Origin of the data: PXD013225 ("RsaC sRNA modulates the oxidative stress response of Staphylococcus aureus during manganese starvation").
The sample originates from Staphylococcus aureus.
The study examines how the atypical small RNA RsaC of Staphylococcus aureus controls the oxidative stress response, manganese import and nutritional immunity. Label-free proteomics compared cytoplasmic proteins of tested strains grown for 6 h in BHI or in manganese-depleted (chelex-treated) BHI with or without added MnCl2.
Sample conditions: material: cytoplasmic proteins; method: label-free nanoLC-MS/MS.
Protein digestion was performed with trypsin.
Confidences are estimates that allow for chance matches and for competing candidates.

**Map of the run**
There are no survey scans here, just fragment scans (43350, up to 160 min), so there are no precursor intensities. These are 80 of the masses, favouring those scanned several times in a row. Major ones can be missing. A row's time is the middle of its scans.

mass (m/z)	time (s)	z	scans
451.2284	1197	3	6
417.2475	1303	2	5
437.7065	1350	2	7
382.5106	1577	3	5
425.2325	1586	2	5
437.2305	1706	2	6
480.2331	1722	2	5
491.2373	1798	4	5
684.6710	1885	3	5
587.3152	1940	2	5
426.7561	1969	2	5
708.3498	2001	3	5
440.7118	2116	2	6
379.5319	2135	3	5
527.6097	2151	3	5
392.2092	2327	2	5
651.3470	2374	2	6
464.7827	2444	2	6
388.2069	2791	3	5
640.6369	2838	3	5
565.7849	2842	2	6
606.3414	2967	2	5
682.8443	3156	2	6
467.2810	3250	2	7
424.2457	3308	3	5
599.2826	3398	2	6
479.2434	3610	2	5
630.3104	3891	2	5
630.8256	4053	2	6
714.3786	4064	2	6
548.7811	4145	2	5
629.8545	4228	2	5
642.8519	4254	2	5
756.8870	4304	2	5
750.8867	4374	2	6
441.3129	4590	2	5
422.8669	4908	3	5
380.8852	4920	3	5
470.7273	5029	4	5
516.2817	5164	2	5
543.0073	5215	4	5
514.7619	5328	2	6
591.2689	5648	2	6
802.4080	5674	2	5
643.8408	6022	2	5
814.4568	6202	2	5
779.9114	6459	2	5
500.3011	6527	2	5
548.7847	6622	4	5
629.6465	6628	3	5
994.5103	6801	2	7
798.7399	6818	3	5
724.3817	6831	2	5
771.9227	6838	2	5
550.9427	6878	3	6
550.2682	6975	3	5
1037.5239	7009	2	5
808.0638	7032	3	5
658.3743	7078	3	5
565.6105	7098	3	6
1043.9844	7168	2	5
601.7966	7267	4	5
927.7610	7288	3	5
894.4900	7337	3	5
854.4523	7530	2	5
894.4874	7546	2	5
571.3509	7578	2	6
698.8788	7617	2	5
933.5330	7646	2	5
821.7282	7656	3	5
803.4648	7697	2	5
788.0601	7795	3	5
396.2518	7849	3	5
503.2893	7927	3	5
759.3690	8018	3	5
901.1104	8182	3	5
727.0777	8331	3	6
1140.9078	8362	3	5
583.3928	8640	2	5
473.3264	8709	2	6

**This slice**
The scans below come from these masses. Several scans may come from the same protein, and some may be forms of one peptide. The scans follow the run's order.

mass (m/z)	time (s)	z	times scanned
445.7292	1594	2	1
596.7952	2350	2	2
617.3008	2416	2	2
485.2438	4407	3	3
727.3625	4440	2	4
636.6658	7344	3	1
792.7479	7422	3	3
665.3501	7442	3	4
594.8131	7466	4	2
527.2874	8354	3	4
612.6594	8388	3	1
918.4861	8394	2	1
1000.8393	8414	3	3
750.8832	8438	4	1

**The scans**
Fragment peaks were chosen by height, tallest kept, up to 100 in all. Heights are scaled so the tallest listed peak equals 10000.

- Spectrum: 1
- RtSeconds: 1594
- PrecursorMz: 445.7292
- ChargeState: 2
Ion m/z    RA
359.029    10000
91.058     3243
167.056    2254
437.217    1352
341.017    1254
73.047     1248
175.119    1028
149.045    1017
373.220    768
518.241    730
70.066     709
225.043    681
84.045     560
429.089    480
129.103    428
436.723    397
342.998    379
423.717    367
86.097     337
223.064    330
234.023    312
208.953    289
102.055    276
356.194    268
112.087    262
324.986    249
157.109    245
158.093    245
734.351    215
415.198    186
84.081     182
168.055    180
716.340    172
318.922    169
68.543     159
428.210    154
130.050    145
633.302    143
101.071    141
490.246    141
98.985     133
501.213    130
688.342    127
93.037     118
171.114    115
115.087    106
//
Candidates:
  RTMEPTR - 99%
From: Chaperone protein DnaK (dnaK, P64407)
Annotation: 175.119 y1, 373.220 y3, 633.302 y5, 734.351 y6, 518.241 b4, 716.340 b6, 157.109 y1-H2O, 158.093 y1-NH3, 356.194 y3-NH3, 501.213 b4-NH3, 490.246 a4, 688.342 a6, 436.723 precursor-H2O^2+, 437.217 precursor-NH3^2+, 70.066 imm P, 84.045 imm E-H2O, 102.055 imm E, 112.087 imm R-NH3

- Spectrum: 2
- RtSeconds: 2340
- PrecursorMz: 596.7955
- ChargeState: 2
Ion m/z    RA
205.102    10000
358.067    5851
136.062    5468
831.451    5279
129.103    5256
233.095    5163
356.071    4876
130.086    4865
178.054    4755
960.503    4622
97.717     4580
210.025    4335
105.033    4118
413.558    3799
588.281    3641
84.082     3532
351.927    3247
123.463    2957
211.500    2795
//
Candidates:
  TMEPTRQAMK - 60%
  something unlisted - 40%
From: Chaperone protein DnaK (dnaK, P64407), if the peptide is right
Annotation: 831.451 y7, 960.503 y8, 233.095 b2, 129.103 y1-H2O, 130.086 y1-NH3, 205.102 a2, 588.281 precursor-NH3^2+, 84.082 imm K-NH3

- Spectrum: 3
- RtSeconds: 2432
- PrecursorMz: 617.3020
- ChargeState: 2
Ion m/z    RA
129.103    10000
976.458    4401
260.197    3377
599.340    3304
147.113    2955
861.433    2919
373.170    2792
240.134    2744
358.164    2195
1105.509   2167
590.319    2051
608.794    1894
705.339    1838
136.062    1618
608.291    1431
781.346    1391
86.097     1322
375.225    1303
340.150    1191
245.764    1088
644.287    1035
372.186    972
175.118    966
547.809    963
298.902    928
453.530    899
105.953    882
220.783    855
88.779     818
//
Candidates:
  KEN[Deamidated]GVDLSQDK - 98%
From: Chaperone protein DnaK (dnaK, P64407)
Annotation: 147.113 y1, 590.319 y5, 705.339 y6, 861.433 y8, 976.458 y9, 1105.509 y10, 373.170 b3, 644.287 b6, 129.103 y1-H2O, 372.186 y3-H2O, 240.134 b2-H2O, 608.291 precursor-H2O^2+, 608.794 precursor-NH3^2+, 86.097 imm L/I

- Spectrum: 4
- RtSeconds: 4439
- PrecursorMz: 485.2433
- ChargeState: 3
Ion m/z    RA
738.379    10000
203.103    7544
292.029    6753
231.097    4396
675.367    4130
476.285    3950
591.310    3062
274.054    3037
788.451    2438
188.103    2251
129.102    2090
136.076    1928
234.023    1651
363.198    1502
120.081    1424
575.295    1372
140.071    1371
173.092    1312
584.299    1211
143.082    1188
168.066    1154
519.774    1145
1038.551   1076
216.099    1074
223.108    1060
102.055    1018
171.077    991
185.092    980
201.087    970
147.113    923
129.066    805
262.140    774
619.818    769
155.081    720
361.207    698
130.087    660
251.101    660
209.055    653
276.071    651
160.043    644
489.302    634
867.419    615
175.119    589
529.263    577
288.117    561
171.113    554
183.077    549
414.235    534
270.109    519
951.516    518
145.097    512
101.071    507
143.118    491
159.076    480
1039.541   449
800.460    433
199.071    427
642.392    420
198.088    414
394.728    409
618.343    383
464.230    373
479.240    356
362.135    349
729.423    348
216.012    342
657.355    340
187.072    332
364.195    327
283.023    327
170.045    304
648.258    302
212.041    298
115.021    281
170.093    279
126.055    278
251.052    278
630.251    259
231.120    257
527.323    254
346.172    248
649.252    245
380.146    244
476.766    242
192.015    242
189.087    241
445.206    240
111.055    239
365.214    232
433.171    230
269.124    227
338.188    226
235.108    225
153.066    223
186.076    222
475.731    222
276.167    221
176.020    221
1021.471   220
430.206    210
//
Candidates:
  NTAESYLGEKVDK - 99%
From: Chaperone protein DnaK (dnaK, P64407)
Annotation: 147.113 y1, 262.140 y2, 361.207 y3, 489.302 y4, 618.343 y5, 675.367 y6, 338.188 y6^2+, 788.451 y7, 394.728 y7^2+, 951.516 y8, 1038.551 y9, 519.774 y9^2+, 584.299 y10^2+, 619.818 y11^2+, 216.099 b2, 129.102 y1-H2O, 130.087 y1-NH3, 657.355 y6-H2O, 575.295 y10-H2O^2+, 198.088 b2-H2O, 199.071 b2-NH3, 269.124 b3-H2O, 270.109 b3-NH3, 648.258 b6-H2O, 649.252 b6-NH3, 188.103 a2, 479.240 precursor-H2O^3+, 288.117 AES internal, 362.135 ESY-H2O internal, 380.146 ESY internal, 414.235 GEKV internal, 102.055 imm E, 136.076 imm Y

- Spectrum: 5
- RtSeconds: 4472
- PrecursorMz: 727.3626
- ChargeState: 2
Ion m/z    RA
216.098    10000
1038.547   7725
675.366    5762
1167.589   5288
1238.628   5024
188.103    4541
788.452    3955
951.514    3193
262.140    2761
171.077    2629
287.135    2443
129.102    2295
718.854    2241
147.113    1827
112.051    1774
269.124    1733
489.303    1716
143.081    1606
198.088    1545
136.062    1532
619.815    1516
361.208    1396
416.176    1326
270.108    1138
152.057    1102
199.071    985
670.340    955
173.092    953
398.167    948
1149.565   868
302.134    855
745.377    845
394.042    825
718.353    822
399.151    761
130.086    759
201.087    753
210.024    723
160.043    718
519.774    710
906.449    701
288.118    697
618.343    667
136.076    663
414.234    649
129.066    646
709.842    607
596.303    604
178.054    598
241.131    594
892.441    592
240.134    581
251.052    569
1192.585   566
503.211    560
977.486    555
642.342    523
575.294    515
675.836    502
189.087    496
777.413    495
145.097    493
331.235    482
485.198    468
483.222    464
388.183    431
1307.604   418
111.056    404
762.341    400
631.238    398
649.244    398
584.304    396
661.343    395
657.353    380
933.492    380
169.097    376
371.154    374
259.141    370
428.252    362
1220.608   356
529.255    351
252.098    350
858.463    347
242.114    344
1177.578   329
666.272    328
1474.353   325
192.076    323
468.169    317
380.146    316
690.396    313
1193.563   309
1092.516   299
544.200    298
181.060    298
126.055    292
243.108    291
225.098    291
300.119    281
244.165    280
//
Same neutral mass as scan 4, in a different charge state. The peaks in common include scan 4's y5, y6, y7, y8, y9, y9^2+, y10^2+ and y11^2+.
Candidates:
  NTAESYLGEKVDK - 99%
From: Chaperone protein DnaK (dnaK, P64407)
Annotation: 147.113 y1, 262.140 y2, 361.208 y3, 489.303 y4, 618.343 y5, 675.366 y6, 788.452 y7, 951.514 y8, 1038.547 y9, 519.774 y9^2+, 1167.589 y10, 584.304 y10^2+, 1238.628 y11, 619.815 y11^2+, 670.340 y12^2+, 216.098 b2, 287.135 b3, 416.176 b4, 503.211 b5, 666.272 b6, 1192.585 b11, 1307.604 b12, 129.102 y1-H2O, 130.086 y1-NH3, 657.353 y6-H2O, 575.294 y10-H2O^2+, 1220.608 y11-H2O, 198.088 b2-H2O, 199.071 b2-NH3, 269.124 b3-H2O, 270.108 b3-NH3, 398.167 b4-H2O, 399.151 b4-NH3, 485.198 b5-H2O, 649.244 b6-NH3, 188.103 a2, 259.141 a3, 388.183 a4, 718.353 precursor-H2O^2+, 718.854 precursor-NH3^2+, 145.097 TA-CO internal, 173.092 TA internal, 201.087 AE internal, 288.118 AES internal, 302.134 TAE internal, 380.146 ESY internal, 414.234 GEKV internal, 428.252 LGEK internal, 136.076 imm Y

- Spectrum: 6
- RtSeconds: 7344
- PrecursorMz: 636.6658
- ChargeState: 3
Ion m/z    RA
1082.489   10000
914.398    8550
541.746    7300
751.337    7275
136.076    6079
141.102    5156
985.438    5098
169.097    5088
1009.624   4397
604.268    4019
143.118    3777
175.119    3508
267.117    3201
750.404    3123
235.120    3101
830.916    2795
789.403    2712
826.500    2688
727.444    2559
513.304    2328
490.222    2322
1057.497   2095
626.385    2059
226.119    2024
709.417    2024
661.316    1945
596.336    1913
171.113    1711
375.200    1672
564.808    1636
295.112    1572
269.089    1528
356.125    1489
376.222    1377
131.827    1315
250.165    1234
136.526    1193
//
Candidates:
  VDKAVITVPAYFNDAER - 99%
From: Chaperone protein DnaK (dnaK, P64407)
Annotation: 175.119 y1, 375.200 y3, 490.222 y4, 604.268 y5, 751.337 y6, 914.398 y7, 985.438 y8, 1082.489 y9, 541.746 y9^2+, 513.304 b5, 626.385 b6, 727.444 b7, 826.500 b8, 709.417 b7-H2O, 141.102 PA-CO internal, 143.118 AV-CO internal, 169.097 PA internal, 171.113 AV internal, 136.076 imm Y

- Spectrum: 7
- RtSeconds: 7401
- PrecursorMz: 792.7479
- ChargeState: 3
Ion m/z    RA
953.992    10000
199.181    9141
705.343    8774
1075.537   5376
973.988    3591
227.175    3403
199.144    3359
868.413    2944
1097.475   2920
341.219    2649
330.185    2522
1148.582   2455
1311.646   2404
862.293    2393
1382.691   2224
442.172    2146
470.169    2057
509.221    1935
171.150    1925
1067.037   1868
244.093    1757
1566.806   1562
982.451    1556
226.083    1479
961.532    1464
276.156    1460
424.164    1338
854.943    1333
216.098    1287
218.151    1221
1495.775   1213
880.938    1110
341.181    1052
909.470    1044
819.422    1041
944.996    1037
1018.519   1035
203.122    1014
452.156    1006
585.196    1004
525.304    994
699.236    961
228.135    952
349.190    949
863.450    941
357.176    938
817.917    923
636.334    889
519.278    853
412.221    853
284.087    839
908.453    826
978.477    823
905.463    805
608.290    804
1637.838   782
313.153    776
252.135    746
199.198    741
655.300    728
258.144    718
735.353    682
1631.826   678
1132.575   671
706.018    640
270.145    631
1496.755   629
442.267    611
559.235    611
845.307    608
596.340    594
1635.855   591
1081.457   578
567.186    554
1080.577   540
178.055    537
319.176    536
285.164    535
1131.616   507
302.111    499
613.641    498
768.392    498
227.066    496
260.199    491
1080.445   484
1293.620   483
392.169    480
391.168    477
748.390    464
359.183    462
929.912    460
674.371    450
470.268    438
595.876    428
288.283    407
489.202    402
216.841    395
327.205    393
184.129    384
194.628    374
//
Candidates:
  IINEPTAAALAYGLDKTDKDEK - 99%
From: Chaperone protein DnaK (dnaK, P64407)
Annotation: 276.156 y2, 519.278 y4, 735.353 y6, 863.450 y7, 978.477 y8, 1148.582 y10, 1311.646 y11, 1382.691 y12, 1495.775 y13, 748.390 y13^2+, 1566.806 y14, 1637.838 y15, 819.422 y15^2+, 854.943 y16^2+, 905.463 y17^2+, 953.992 y18^2+, 1018.519 y19^2+, 1075.537 y20^2+, 227.175 b2, 341.219 b3, 470.268 b4, 258.144 y2-H2O, 1293.620 y11-H2O, 944.996 y18-H2O^2+, 1496.755 b15-NH3, 199.181 a2, 442.267 a4, 216.098 NE-CO internal, 226.083 NE-H2O internal, 228.135 IN internal, 244.093 NE internal, 252.135 PTA-H2O internal, 270.145 PTA internal, 327.205 AAAL internal, 341.181 PTAA internal, 357.176 INE internal, 412.221 PTAAA internal, 525.304 PTAAAL internal

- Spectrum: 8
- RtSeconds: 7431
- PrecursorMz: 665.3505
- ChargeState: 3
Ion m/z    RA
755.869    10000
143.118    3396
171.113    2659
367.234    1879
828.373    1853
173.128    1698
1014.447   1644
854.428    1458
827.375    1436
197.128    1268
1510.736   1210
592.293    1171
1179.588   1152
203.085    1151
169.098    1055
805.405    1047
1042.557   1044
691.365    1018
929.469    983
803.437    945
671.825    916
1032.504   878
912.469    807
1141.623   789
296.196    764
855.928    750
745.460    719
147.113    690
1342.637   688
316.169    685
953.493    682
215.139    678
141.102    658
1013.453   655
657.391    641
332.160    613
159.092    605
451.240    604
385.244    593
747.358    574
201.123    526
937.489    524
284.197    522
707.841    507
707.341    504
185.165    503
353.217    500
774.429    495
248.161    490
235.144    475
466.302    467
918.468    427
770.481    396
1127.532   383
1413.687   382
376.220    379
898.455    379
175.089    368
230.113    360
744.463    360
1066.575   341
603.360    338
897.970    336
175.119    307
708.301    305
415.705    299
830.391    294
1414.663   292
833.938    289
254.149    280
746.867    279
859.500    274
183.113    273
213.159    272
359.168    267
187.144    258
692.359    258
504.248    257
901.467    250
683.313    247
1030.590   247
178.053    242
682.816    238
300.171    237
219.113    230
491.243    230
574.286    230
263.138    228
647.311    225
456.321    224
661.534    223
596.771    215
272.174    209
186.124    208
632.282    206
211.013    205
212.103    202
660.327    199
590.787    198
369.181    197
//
Candidates:
  AVITVPAYFNDAERQATK - 99%
From: Chaperone protein DnaK (dnaK, P64407)
Annotation: 147.113 y1, 248.161 y2, 603.360 y5, 803.437 y7, 918.468 y8, 1032.504 y9, 1179.588 y10, 1342.637 y11, 671.825 y11^2+, 1413.687 y12, 707.341 y12^2+, 1510.736 y13, 755.869 y13^2+, 805.405 y14^2+, 855.928 y15^2+, 912.469 y16^2+, 171.113 b2, 284.197 b3, 385.244 b4, 746.867 y13-H2O^2+, 747.358 y13-NH3^2+, 953.493 y17-NH3^2+, 367.234 b4-H2O, 466.302 b5-H2O, 143.118 a2, 141.102 PA-CO internal, 169.098 PA internal, 173.128 TV-CO internal, 183.113 TV-H2O internal, 185.165 VI-CO internal, 187.144 IT-CO internal, 197.128 VP internal, 201.123 TV internal, 213.159 VI internal, 215.139 IT internal, 332.160 PAY internal, 708.301 PAYFND internal, 707.841 y12^2+ isotope

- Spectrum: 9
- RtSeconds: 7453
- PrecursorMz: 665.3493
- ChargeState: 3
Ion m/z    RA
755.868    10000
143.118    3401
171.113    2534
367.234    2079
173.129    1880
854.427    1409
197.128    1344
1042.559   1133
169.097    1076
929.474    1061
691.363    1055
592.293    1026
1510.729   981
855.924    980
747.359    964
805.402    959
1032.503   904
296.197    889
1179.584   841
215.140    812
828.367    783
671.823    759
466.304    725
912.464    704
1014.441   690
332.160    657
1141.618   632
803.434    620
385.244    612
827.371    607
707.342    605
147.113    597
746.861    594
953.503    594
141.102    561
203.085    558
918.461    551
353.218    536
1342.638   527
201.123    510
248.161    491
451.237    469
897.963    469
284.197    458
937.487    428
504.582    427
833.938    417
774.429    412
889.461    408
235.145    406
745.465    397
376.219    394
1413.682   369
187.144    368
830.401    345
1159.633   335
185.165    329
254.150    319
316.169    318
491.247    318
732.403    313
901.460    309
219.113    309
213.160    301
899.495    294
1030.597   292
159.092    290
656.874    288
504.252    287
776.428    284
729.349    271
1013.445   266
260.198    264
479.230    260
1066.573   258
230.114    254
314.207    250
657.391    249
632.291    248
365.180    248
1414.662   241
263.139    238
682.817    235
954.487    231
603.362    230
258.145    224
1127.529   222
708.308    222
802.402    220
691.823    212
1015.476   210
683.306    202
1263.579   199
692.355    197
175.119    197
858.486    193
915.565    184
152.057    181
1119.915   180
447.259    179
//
The same precursor as scan 8 and at about the same time. Recurring here: that scan's y11^2+, y12, y12^2+, y13, y13^2+, y14^2+, y15^2+ and y16^2+.
Candidates:
  AVITVPAYFNDAERQATK - 99%
From: Chaperone protein DnaK (dnaK, P64407)
Annotation: 147.113 y1, 248.161 y2, 447.259 y4, 603.362 y5, 732.403 y6, 803.434 y7, 918.461 y8, 1032.503 y9, 1179.584 y10, 1342.638 y11, 671.823 y11^2+, 1413.682 y12, 707.342 y12^2+, 1510.729 y13, 755.868 y13^2+, 805.402 y14^2+, 855.924 y15^2+, 912.464 y16^2+, 171.113 b2, 284.197 b3, 385.244 b4, 1015.476 y9-NH3, 746.861 y13-H2O^2+, 747.359 y13-NH3^2+, 953.503 y17-NH3^2+, 367.234 b4-H2O, 466.304 b5-H2O, 143.118 a2, 141.102 PA-CO internal, 169.097 PA internal, 173.129 TV-CO internal, 185.165 VI-CO internal, 187.144 IT-CO internal, 197.128 VP internal, 201.123 TV internal, 213.160 VI internal, 215.140 IT internal, 296.197 VIT-H2O internal, 314.207 VIT internal, 332.160 PAY internal, 479.230 PAYF internal

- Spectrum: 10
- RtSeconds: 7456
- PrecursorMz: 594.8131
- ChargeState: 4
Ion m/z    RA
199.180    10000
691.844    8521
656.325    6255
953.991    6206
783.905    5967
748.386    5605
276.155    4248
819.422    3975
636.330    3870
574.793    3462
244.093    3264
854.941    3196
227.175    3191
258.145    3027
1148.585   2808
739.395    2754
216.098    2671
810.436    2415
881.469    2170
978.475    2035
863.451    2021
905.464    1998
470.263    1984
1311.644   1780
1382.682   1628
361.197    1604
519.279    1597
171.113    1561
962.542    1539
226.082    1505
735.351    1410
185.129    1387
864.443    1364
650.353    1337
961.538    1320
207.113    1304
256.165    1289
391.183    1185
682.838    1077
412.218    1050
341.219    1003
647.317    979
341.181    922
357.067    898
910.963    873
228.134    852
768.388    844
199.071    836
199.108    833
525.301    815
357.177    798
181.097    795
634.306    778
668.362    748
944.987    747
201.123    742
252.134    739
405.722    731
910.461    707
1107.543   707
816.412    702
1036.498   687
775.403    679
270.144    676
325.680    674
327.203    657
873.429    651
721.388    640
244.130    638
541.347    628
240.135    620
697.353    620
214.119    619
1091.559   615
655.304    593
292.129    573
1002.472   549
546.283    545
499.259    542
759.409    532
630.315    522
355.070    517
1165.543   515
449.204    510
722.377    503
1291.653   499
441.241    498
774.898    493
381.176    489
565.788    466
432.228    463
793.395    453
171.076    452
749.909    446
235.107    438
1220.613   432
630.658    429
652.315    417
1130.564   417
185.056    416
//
Same neutral mass as scan 7, at another charge. Shared peaks include that scan's y10, y11, y12, y13^2+, y15^2+, y16^2+, y17^2+ and y18^2+.
Candidates:
  IINEPTAAALAYGLDKTDKDEK - 99%
From: Chaperone protein DnaK (dnaK, P64407)
Annotation: 276.155 y2, 391.183 y3, 519.279 y4, 634.306 y5, 735.351 y6, 863.451 y7, 432.228 y7^2+, 978.475 y8, 1091.559 y9, 546.283 y9^2+, 1148.585 y10, 574.793 y10^2+, 1311.644 y11, 656.325 y11^2+, 1382.682 y12, 691.844 y12^2+, 748.386 y13^2+, 499.259 y13^3+, 783.905 y14^2+, 819.422 y15^2+, 854.941 y16^2+, 905.464 y17^2+, 953.991 y18^2+, 636.330 y18^3+, 227.175 b2, 341.219 b3, 470.263 b4, 668.362 b6, 739.395 b7, 810.436 b8, 881.469 b9, 258.145 y2-H2O, 1130.564 y10-H2O, 565.788 y10-H2O^2+, 647.317 y11-H2O^2+, 682.838 y12-H2O^2+, 774.898 y14-H2O^2+, 944.987 y18-H2O^2+, 650.353 b6-H2O, 721.388 b7-H2O, 722.377 b7-NH3, 864.443 b9-NH3, 199.180 a2, 171.113 GL internal, 181.097 PT-H2O internal, 185.129 AL internal, 199.108 PT internal, 207.113 AY-CO internal, 214.119 AAA internal, 216.098 NE-CO internal, 226.082 NE-H2O internal, 228.134 IN internal, 235.107 AY internal, 244.093 NE internal, 244.130 DK internal, 252.134 PTA-H2O internal, 256.165 AAL internal, 270.144 PTA internal, 292.129 AYG internal, 327.203 AAAL internal, 341.181 PTAA internal, 357.177 INE internal, 412.218 PTAAA internal, 449.204 YGLD internal, 525.301 PTAAAL internal, 775.403 y14-H2O^2+ isotope

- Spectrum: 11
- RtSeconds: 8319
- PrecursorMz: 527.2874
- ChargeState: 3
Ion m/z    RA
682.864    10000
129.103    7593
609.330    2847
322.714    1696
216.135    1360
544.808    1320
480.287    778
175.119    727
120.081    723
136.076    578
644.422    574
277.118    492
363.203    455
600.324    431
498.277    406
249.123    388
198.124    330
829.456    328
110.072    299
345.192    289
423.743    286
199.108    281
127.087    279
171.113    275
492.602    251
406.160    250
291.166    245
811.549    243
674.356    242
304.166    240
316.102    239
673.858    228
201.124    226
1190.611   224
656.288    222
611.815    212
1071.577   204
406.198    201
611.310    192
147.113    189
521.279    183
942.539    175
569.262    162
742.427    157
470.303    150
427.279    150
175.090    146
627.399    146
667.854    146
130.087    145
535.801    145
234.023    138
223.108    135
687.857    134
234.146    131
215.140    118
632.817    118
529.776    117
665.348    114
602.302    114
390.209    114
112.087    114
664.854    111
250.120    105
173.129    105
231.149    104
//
Candidates:
  SKFEELSDSLIRR - 99%
From: Chaperone protein DnaK (dnaK, P64407)
Annotation: 175.119 y1, 644.422 y5, 322.714 y5^2+, 423.743 y7^2+, 480.287 y8^2+, 544.808 y9^2+, 609.330 y10^2+, 682.864 y11^2+, 498.277 y12^3+, 216.135 b2, 363.203 b3, 427.279 y3-NH3, 627.399 y5-NH3, 742.427 y6-NH3, 829.456 y7-NH3, 942.539 y8-NH3, 1071.577 y9-NH3, 535.801 y9-H2O^2+, 600.324 y10-H2O^2+, 673.858 y11-H2O^2+, 674.356 y11-NH3^2+, 198.124 b2-H2O, 199.108 b2-NH3, 345.192 b3-H2O, 521.279 precursor-H2O^3+, 173.129 LS-CO internal, 201.124 LS internal, 249.123 FE-CO internal, 277.118 FE internal, 406.160 FEE internal, 112.087 imm R-NH3, 120.081 imm F

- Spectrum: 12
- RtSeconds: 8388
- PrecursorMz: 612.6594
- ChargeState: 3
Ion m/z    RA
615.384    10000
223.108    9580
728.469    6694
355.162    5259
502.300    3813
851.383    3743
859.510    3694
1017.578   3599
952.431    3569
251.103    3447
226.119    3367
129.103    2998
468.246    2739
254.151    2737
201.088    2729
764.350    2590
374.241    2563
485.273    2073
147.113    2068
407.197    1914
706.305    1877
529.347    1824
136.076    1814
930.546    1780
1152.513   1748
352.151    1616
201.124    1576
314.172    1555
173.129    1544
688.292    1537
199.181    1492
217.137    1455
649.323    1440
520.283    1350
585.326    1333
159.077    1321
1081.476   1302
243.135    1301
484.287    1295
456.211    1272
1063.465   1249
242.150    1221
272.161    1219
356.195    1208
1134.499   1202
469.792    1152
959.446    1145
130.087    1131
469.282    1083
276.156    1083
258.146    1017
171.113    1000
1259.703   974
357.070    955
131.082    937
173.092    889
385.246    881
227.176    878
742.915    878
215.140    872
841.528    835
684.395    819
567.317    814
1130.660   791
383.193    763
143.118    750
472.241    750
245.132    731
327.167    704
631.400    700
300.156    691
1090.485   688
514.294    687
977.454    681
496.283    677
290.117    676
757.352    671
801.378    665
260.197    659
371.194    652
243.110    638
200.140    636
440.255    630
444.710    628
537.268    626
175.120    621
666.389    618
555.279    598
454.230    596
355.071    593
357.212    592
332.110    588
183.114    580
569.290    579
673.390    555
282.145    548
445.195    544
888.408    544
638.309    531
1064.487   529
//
Candidates:
  SYTPQEISAMILQNLK - 99%
From: Chaperone protein DnaK (dnaK, P64407)
Annotation: 147.113 y1, 260.197 y2, 374.241 y3, 502.300 y4, 615.384 y5, 728.469 y6, 859.510 y7, 930.546 y8, 1017.578 y9, 1130.660 y10, 1259.703 y11, 742.915 y13^2+, 251.103 b2, 352.151 b3, 706.305 b6, 977.454 b9, 129.103 y1-H2O, 130.087 y1-NH3, 357.212 y3-NH3, 484.287 y4-H2O, 485.273 y4-NH3, 688.292 b6-H2O, 801.378 b7-H2O, 888.408 b8-H2O, 959.446 b9-H2O, 1090.485 b10-H2O, 223.108 a2, 131.082 SA-CO internal, 159.077 SA internal, 173.129 IS-CO internal, 183.114 IS-H2O internal, 199.181 IL-CO internal, 201.124 IS internal, 215.140 EI-CO internal, 217.137 MI-CO internal, 226.119 PQ internal, 227.176 IL internal, 242.150 LQ internal, 243.110 QN internal, 243.135 EI internal, 245.132 MI internal, 254.151 ISA-H2O internal, 272.161 ISA internal, 290.117 SAM internal, 327.167 TPQ internal, 355.162 PQE internal, 356.195 LQN internal, 371.194 QEI internal, 456.211 TPQE internal, 468.246 PQEI internal, 555.279 PQEIS internal, 136.076 imm Y

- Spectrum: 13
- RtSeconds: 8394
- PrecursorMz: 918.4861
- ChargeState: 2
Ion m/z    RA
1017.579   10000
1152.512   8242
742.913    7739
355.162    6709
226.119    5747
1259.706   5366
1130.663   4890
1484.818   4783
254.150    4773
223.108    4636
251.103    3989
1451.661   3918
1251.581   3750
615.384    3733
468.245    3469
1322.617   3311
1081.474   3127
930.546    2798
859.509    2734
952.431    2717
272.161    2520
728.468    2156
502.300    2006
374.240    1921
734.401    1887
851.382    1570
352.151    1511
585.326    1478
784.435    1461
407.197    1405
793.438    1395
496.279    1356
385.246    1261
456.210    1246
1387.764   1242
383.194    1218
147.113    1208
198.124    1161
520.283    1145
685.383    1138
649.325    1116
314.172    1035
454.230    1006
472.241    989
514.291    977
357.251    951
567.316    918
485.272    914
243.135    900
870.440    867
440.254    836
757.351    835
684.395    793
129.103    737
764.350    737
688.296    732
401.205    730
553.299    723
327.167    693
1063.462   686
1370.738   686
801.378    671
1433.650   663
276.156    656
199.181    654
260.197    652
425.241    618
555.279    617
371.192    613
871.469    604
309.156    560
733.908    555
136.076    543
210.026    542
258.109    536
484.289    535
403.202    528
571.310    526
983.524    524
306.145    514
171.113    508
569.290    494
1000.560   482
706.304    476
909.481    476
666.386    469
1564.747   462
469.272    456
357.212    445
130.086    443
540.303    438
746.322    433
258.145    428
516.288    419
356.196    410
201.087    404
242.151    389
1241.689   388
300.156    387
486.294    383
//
The same neutral mass as scan 12, in a different charge state and at about the same time. Recurring here: that scan's y5, y6, y7, y8, y9, y10, y11 and y13^2+.
Candidates:
  SYTPQEISAMILQNLK - 99%
From: Chaperone protein DnaK (dnaK, P64407)
Annotation: 147.113 y1, 260.197 y2, 374.240 y3, 502.300 y4, 615.384 y5, 728.468 y6, 859.509 y7, 930.546 y8, 1017.579 y9, 1130.663 y10, 1259.706 y11, 1387.764 y12, 1484.818 y13, 742.913 y13^2+, 793.438 y14^2+, 251.103 b2, 352.151 b3, 706.304 b6, 129.103 y1-H2O, 130.086 y1-NH3, 357.212 y3-NH3, 484.289 y4-H2O, 485.272 y4-NH3, 1000.560 y9-NH3, 1241.689 y11-H2O, 1370.738 y12-NH3, 685.383 y12-H2O^2+, 733.908 y13-H2O^2+, 734.401 y13-NH3^2+, 784.435 y14-H2O^2+, 688.296 b6-H2O, 801.378 b7-H2O, 223.108 a2, 909.481 precursor-H2O^2+, 198.124 PQ-CO internal, 226.119 PQ internal, 242.151 LQ internal, 243.135 EI internal, 258.109 QE internal, 309.156 TPQ-H2O internal, 327.167 TPQ internal, 355.162 PQE internal, 356.196 LQN internal, 371.192 QEI internal, 401.205 EISA internal, 403.202 ISAM internal, 456.210 TPQE internal, 468.245 PQEI internal, 555.279 PQEIS internal, 136.076 imm Y
Apparently also in the isolation window: ASLIEAVAETSDELMEK [z=2] - 272.161 b3, 276.156 y2, 385.246 b4, 407.197 y3, 514.291 b5, 520.283 y4, 585.326 b6, 649.325 y5, 684.395 b7, 764.350 y6, 851.382 y7, 952.431 y8, 1081.474 y9, 1152.512 y10, 1251.581 y11, 1322.617 y12, 1451.661 y13, 1564.747 y14

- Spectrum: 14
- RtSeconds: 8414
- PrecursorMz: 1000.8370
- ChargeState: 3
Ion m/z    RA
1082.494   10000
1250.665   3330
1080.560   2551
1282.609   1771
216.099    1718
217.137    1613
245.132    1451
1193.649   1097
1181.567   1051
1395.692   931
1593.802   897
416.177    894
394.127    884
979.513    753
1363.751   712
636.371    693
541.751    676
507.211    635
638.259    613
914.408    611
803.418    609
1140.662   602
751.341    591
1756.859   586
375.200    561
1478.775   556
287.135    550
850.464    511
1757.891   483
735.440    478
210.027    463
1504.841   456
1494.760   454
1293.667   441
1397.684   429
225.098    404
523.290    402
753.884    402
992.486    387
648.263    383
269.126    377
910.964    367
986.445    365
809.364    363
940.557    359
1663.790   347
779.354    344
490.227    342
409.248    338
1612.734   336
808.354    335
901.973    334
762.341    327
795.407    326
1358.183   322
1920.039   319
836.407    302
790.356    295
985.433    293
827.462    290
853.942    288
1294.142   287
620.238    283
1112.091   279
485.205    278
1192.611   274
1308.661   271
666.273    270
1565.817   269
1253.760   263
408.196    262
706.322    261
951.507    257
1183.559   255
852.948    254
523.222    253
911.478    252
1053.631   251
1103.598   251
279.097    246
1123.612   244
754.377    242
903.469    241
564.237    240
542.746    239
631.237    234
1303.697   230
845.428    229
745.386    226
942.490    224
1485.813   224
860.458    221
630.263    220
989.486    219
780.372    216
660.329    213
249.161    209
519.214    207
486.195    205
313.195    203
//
Relative to scan 6, the neutral mass is about 1092.51 Da heavier. The peaks in common include scan 6's y3, y4, y6, y7, y8, y9 and y9^2+.
Candidates:
  NTAESYLGEKVDKAVITVPAYFNDAER - 99%
From: Chaperone protein DnaK (dnaK, P64407)
Annotation: 375.200 y3, 490.227 y4, 751.341 y6, 914.408 y7, 985.433 y8, 1082.494 y9, 541.751 y9^2+, 1181.567 y10, 1282.609 y11, 1395.692 y12, 1494.760 y13, 1565.817 y14, 216.099 b2, 287.135 b3, 416.177 b4, 666.273 b6, 779.354 b7, 753.884 b14^2+, 803.418 b15^2+, 269.126 b3-H2O, 485.205 b5-H2O, 648.263 b6-H2O, 762.341 b7-NH3, 901.973 b17-NH3^2+, 951.507 b18-NH3^2+, 986.445 y8 isotope

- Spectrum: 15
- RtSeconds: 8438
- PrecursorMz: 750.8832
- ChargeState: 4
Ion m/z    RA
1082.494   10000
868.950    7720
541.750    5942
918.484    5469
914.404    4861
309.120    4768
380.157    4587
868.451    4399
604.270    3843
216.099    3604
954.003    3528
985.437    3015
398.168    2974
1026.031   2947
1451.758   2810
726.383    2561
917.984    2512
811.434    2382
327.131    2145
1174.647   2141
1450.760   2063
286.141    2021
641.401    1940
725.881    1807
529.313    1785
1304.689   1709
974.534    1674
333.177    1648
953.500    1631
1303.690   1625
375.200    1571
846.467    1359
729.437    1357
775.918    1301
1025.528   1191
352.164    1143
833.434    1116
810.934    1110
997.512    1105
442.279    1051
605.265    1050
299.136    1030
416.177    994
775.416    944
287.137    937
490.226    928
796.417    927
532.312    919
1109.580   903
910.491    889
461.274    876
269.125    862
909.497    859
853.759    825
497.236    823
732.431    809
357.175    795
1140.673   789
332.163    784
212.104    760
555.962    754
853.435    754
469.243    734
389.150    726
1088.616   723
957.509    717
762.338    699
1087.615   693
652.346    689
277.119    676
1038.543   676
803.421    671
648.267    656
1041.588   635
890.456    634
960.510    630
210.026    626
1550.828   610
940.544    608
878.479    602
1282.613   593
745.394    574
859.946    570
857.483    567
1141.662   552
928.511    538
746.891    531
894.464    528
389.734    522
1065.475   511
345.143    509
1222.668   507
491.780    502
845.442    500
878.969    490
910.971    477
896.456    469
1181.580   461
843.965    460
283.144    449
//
The same neutral mass as scan 14, at another charge and at about the same time. The peaks in common include that scan's y3, y4, y7, y8, y9, y9^2+, y10 and y11.
Candidates:
  NTAESYLGEKVDKAVITVPAYFNDAER - 99%
From: Chaperone protein DnaK (dnaK, P64407)
Annotation: 375.200 y3, 490.226 y4, 604.270 y5, 914.404 y7, 985.437 y8, 1082.494 y9, 541.750 y9^2+, 1181.580 y10, 1282.613 y11, 833.434 y22^3+, 216.099 b2, 287.137 b3, 416.177 b4, 803.421 b15^2+, 859.946 b16^2+, 910.491 b17^2+, 1065.475 y9-NH3, 896.456 y16-NH3^2+, 269.125 b3-H2O, 398.168 b4-H2O, 648.267 b6-H2O, 762.338 b7-NH3, 332.163 PAY internal
Apparently also in the isolation window: EAGSAVDAVFESIQNSLAKGEK [z=3] - 333.177 y3, 345.143 b4, 461.274 y4, 532.312 y5, 732.431 y7, 846.467 y8, 974.534 y9, 1087.615 y10, 1174.647 y11, 1303.690 y12, 1450.760 y13

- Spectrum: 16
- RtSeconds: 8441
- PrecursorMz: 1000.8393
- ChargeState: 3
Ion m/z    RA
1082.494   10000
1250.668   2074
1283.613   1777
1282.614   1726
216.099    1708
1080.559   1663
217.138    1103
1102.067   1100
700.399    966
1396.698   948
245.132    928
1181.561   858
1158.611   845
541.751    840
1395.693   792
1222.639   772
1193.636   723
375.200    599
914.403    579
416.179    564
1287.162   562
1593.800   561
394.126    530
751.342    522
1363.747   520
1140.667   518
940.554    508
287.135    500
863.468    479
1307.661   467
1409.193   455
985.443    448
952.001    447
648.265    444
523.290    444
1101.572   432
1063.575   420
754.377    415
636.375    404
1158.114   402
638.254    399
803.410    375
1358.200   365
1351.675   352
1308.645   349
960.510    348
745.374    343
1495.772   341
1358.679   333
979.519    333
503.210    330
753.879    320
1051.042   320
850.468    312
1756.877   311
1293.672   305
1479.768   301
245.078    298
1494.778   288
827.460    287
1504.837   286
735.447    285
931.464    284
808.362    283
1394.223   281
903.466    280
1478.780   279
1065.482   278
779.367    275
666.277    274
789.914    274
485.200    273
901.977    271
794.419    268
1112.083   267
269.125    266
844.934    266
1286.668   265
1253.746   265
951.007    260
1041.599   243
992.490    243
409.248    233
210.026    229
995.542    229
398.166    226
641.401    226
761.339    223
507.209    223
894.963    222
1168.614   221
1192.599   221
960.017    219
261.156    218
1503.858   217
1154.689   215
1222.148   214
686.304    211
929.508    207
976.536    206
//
Same precursor as scan 14 and at about the same time. Recurring here: scan 14's y7, y8, y9, y9^2+, y10, y11, y12 and y13.
Candidates:
  NTAESYLGEKVDKAVITVPAYFNDAER - 99%
From: Chaperone protein DnaK (dnaK, P64407)
Annotation: 375.200 y3, 751.342 y6, 914.403 y7, 985.443 y8, 1082.494 y9, 541.751 y9^2+, 1181.561 y10, 1282.614 y11, 1395.693 y12, 1494.778 y13, 216.099 b2, 287.135 b3, 416.179 b4, 503.210 b5, 666.277 b6, 779.367 b7, 1192.599 b11, 753.879 b14^2+, 803.410 b15^2+, 960.017 b18^2+, 269.125 b3-H2O, 398.166 b4-H2O, 485.200 b5-H2O, 648.265 b6-H2O, 745.374 b14-NH3^2+, 901.977 b17-NH3^2+, 951.007 b18-H2O^2+, 754.377 b14^2+ isotope, 960.510 b18^2+ isotope, 1283.613 y11 isotope, 1396.698 y12 isotope, 1495.772 y13 isotope

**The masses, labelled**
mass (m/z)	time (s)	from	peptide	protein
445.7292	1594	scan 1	RTMEPTR	dnaK
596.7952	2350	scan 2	TMEPTRQAMK (uncertain)	dnaK, if the peptide is right
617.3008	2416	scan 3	KEN[Deamidated]GVDLSQDK	dnaK
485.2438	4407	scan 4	NTAESYLGEKVDK	dnaK
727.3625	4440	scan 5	NTAESYLGEKVDK	dnaK
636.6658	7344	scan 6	VDKAVITVPAYFNDAER	dnaK
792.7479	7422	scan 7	IINEPTAAALAYGLDKTDKDEK	dnaK
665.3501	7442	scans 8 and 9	AVITVPAYFNDAERQATK	dnaK
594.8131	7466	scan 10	IINEPTAAALAYGLDKTDKDEK	dnaK
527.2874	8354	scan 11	SKFEELSDSLIRR	dnaK
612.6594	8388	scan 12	SYTPQEISAMILQNLK	dnaK
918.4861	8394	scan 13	SYTPQEISAMILQNLK	dnaK
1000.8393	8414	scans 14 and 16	NTAESYLGEKVDKAVITVPAYFNDAER	dnaK
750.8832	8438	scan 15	NTAESYLGEKVDKAVITVPAYFNDAER	dnaK

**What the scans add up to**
- Scans 1, 3, 4, 5, 6, 7, 8, 9, 10, 11, 12, 13, 14, 15 and 16: 9 peptides of Chaperone protein DnaK (dnaK, P64407). These scans cover residues 83-129, 142-163, 216-226 and 273-291 of its 610 residues. Scan 2 may belong here too.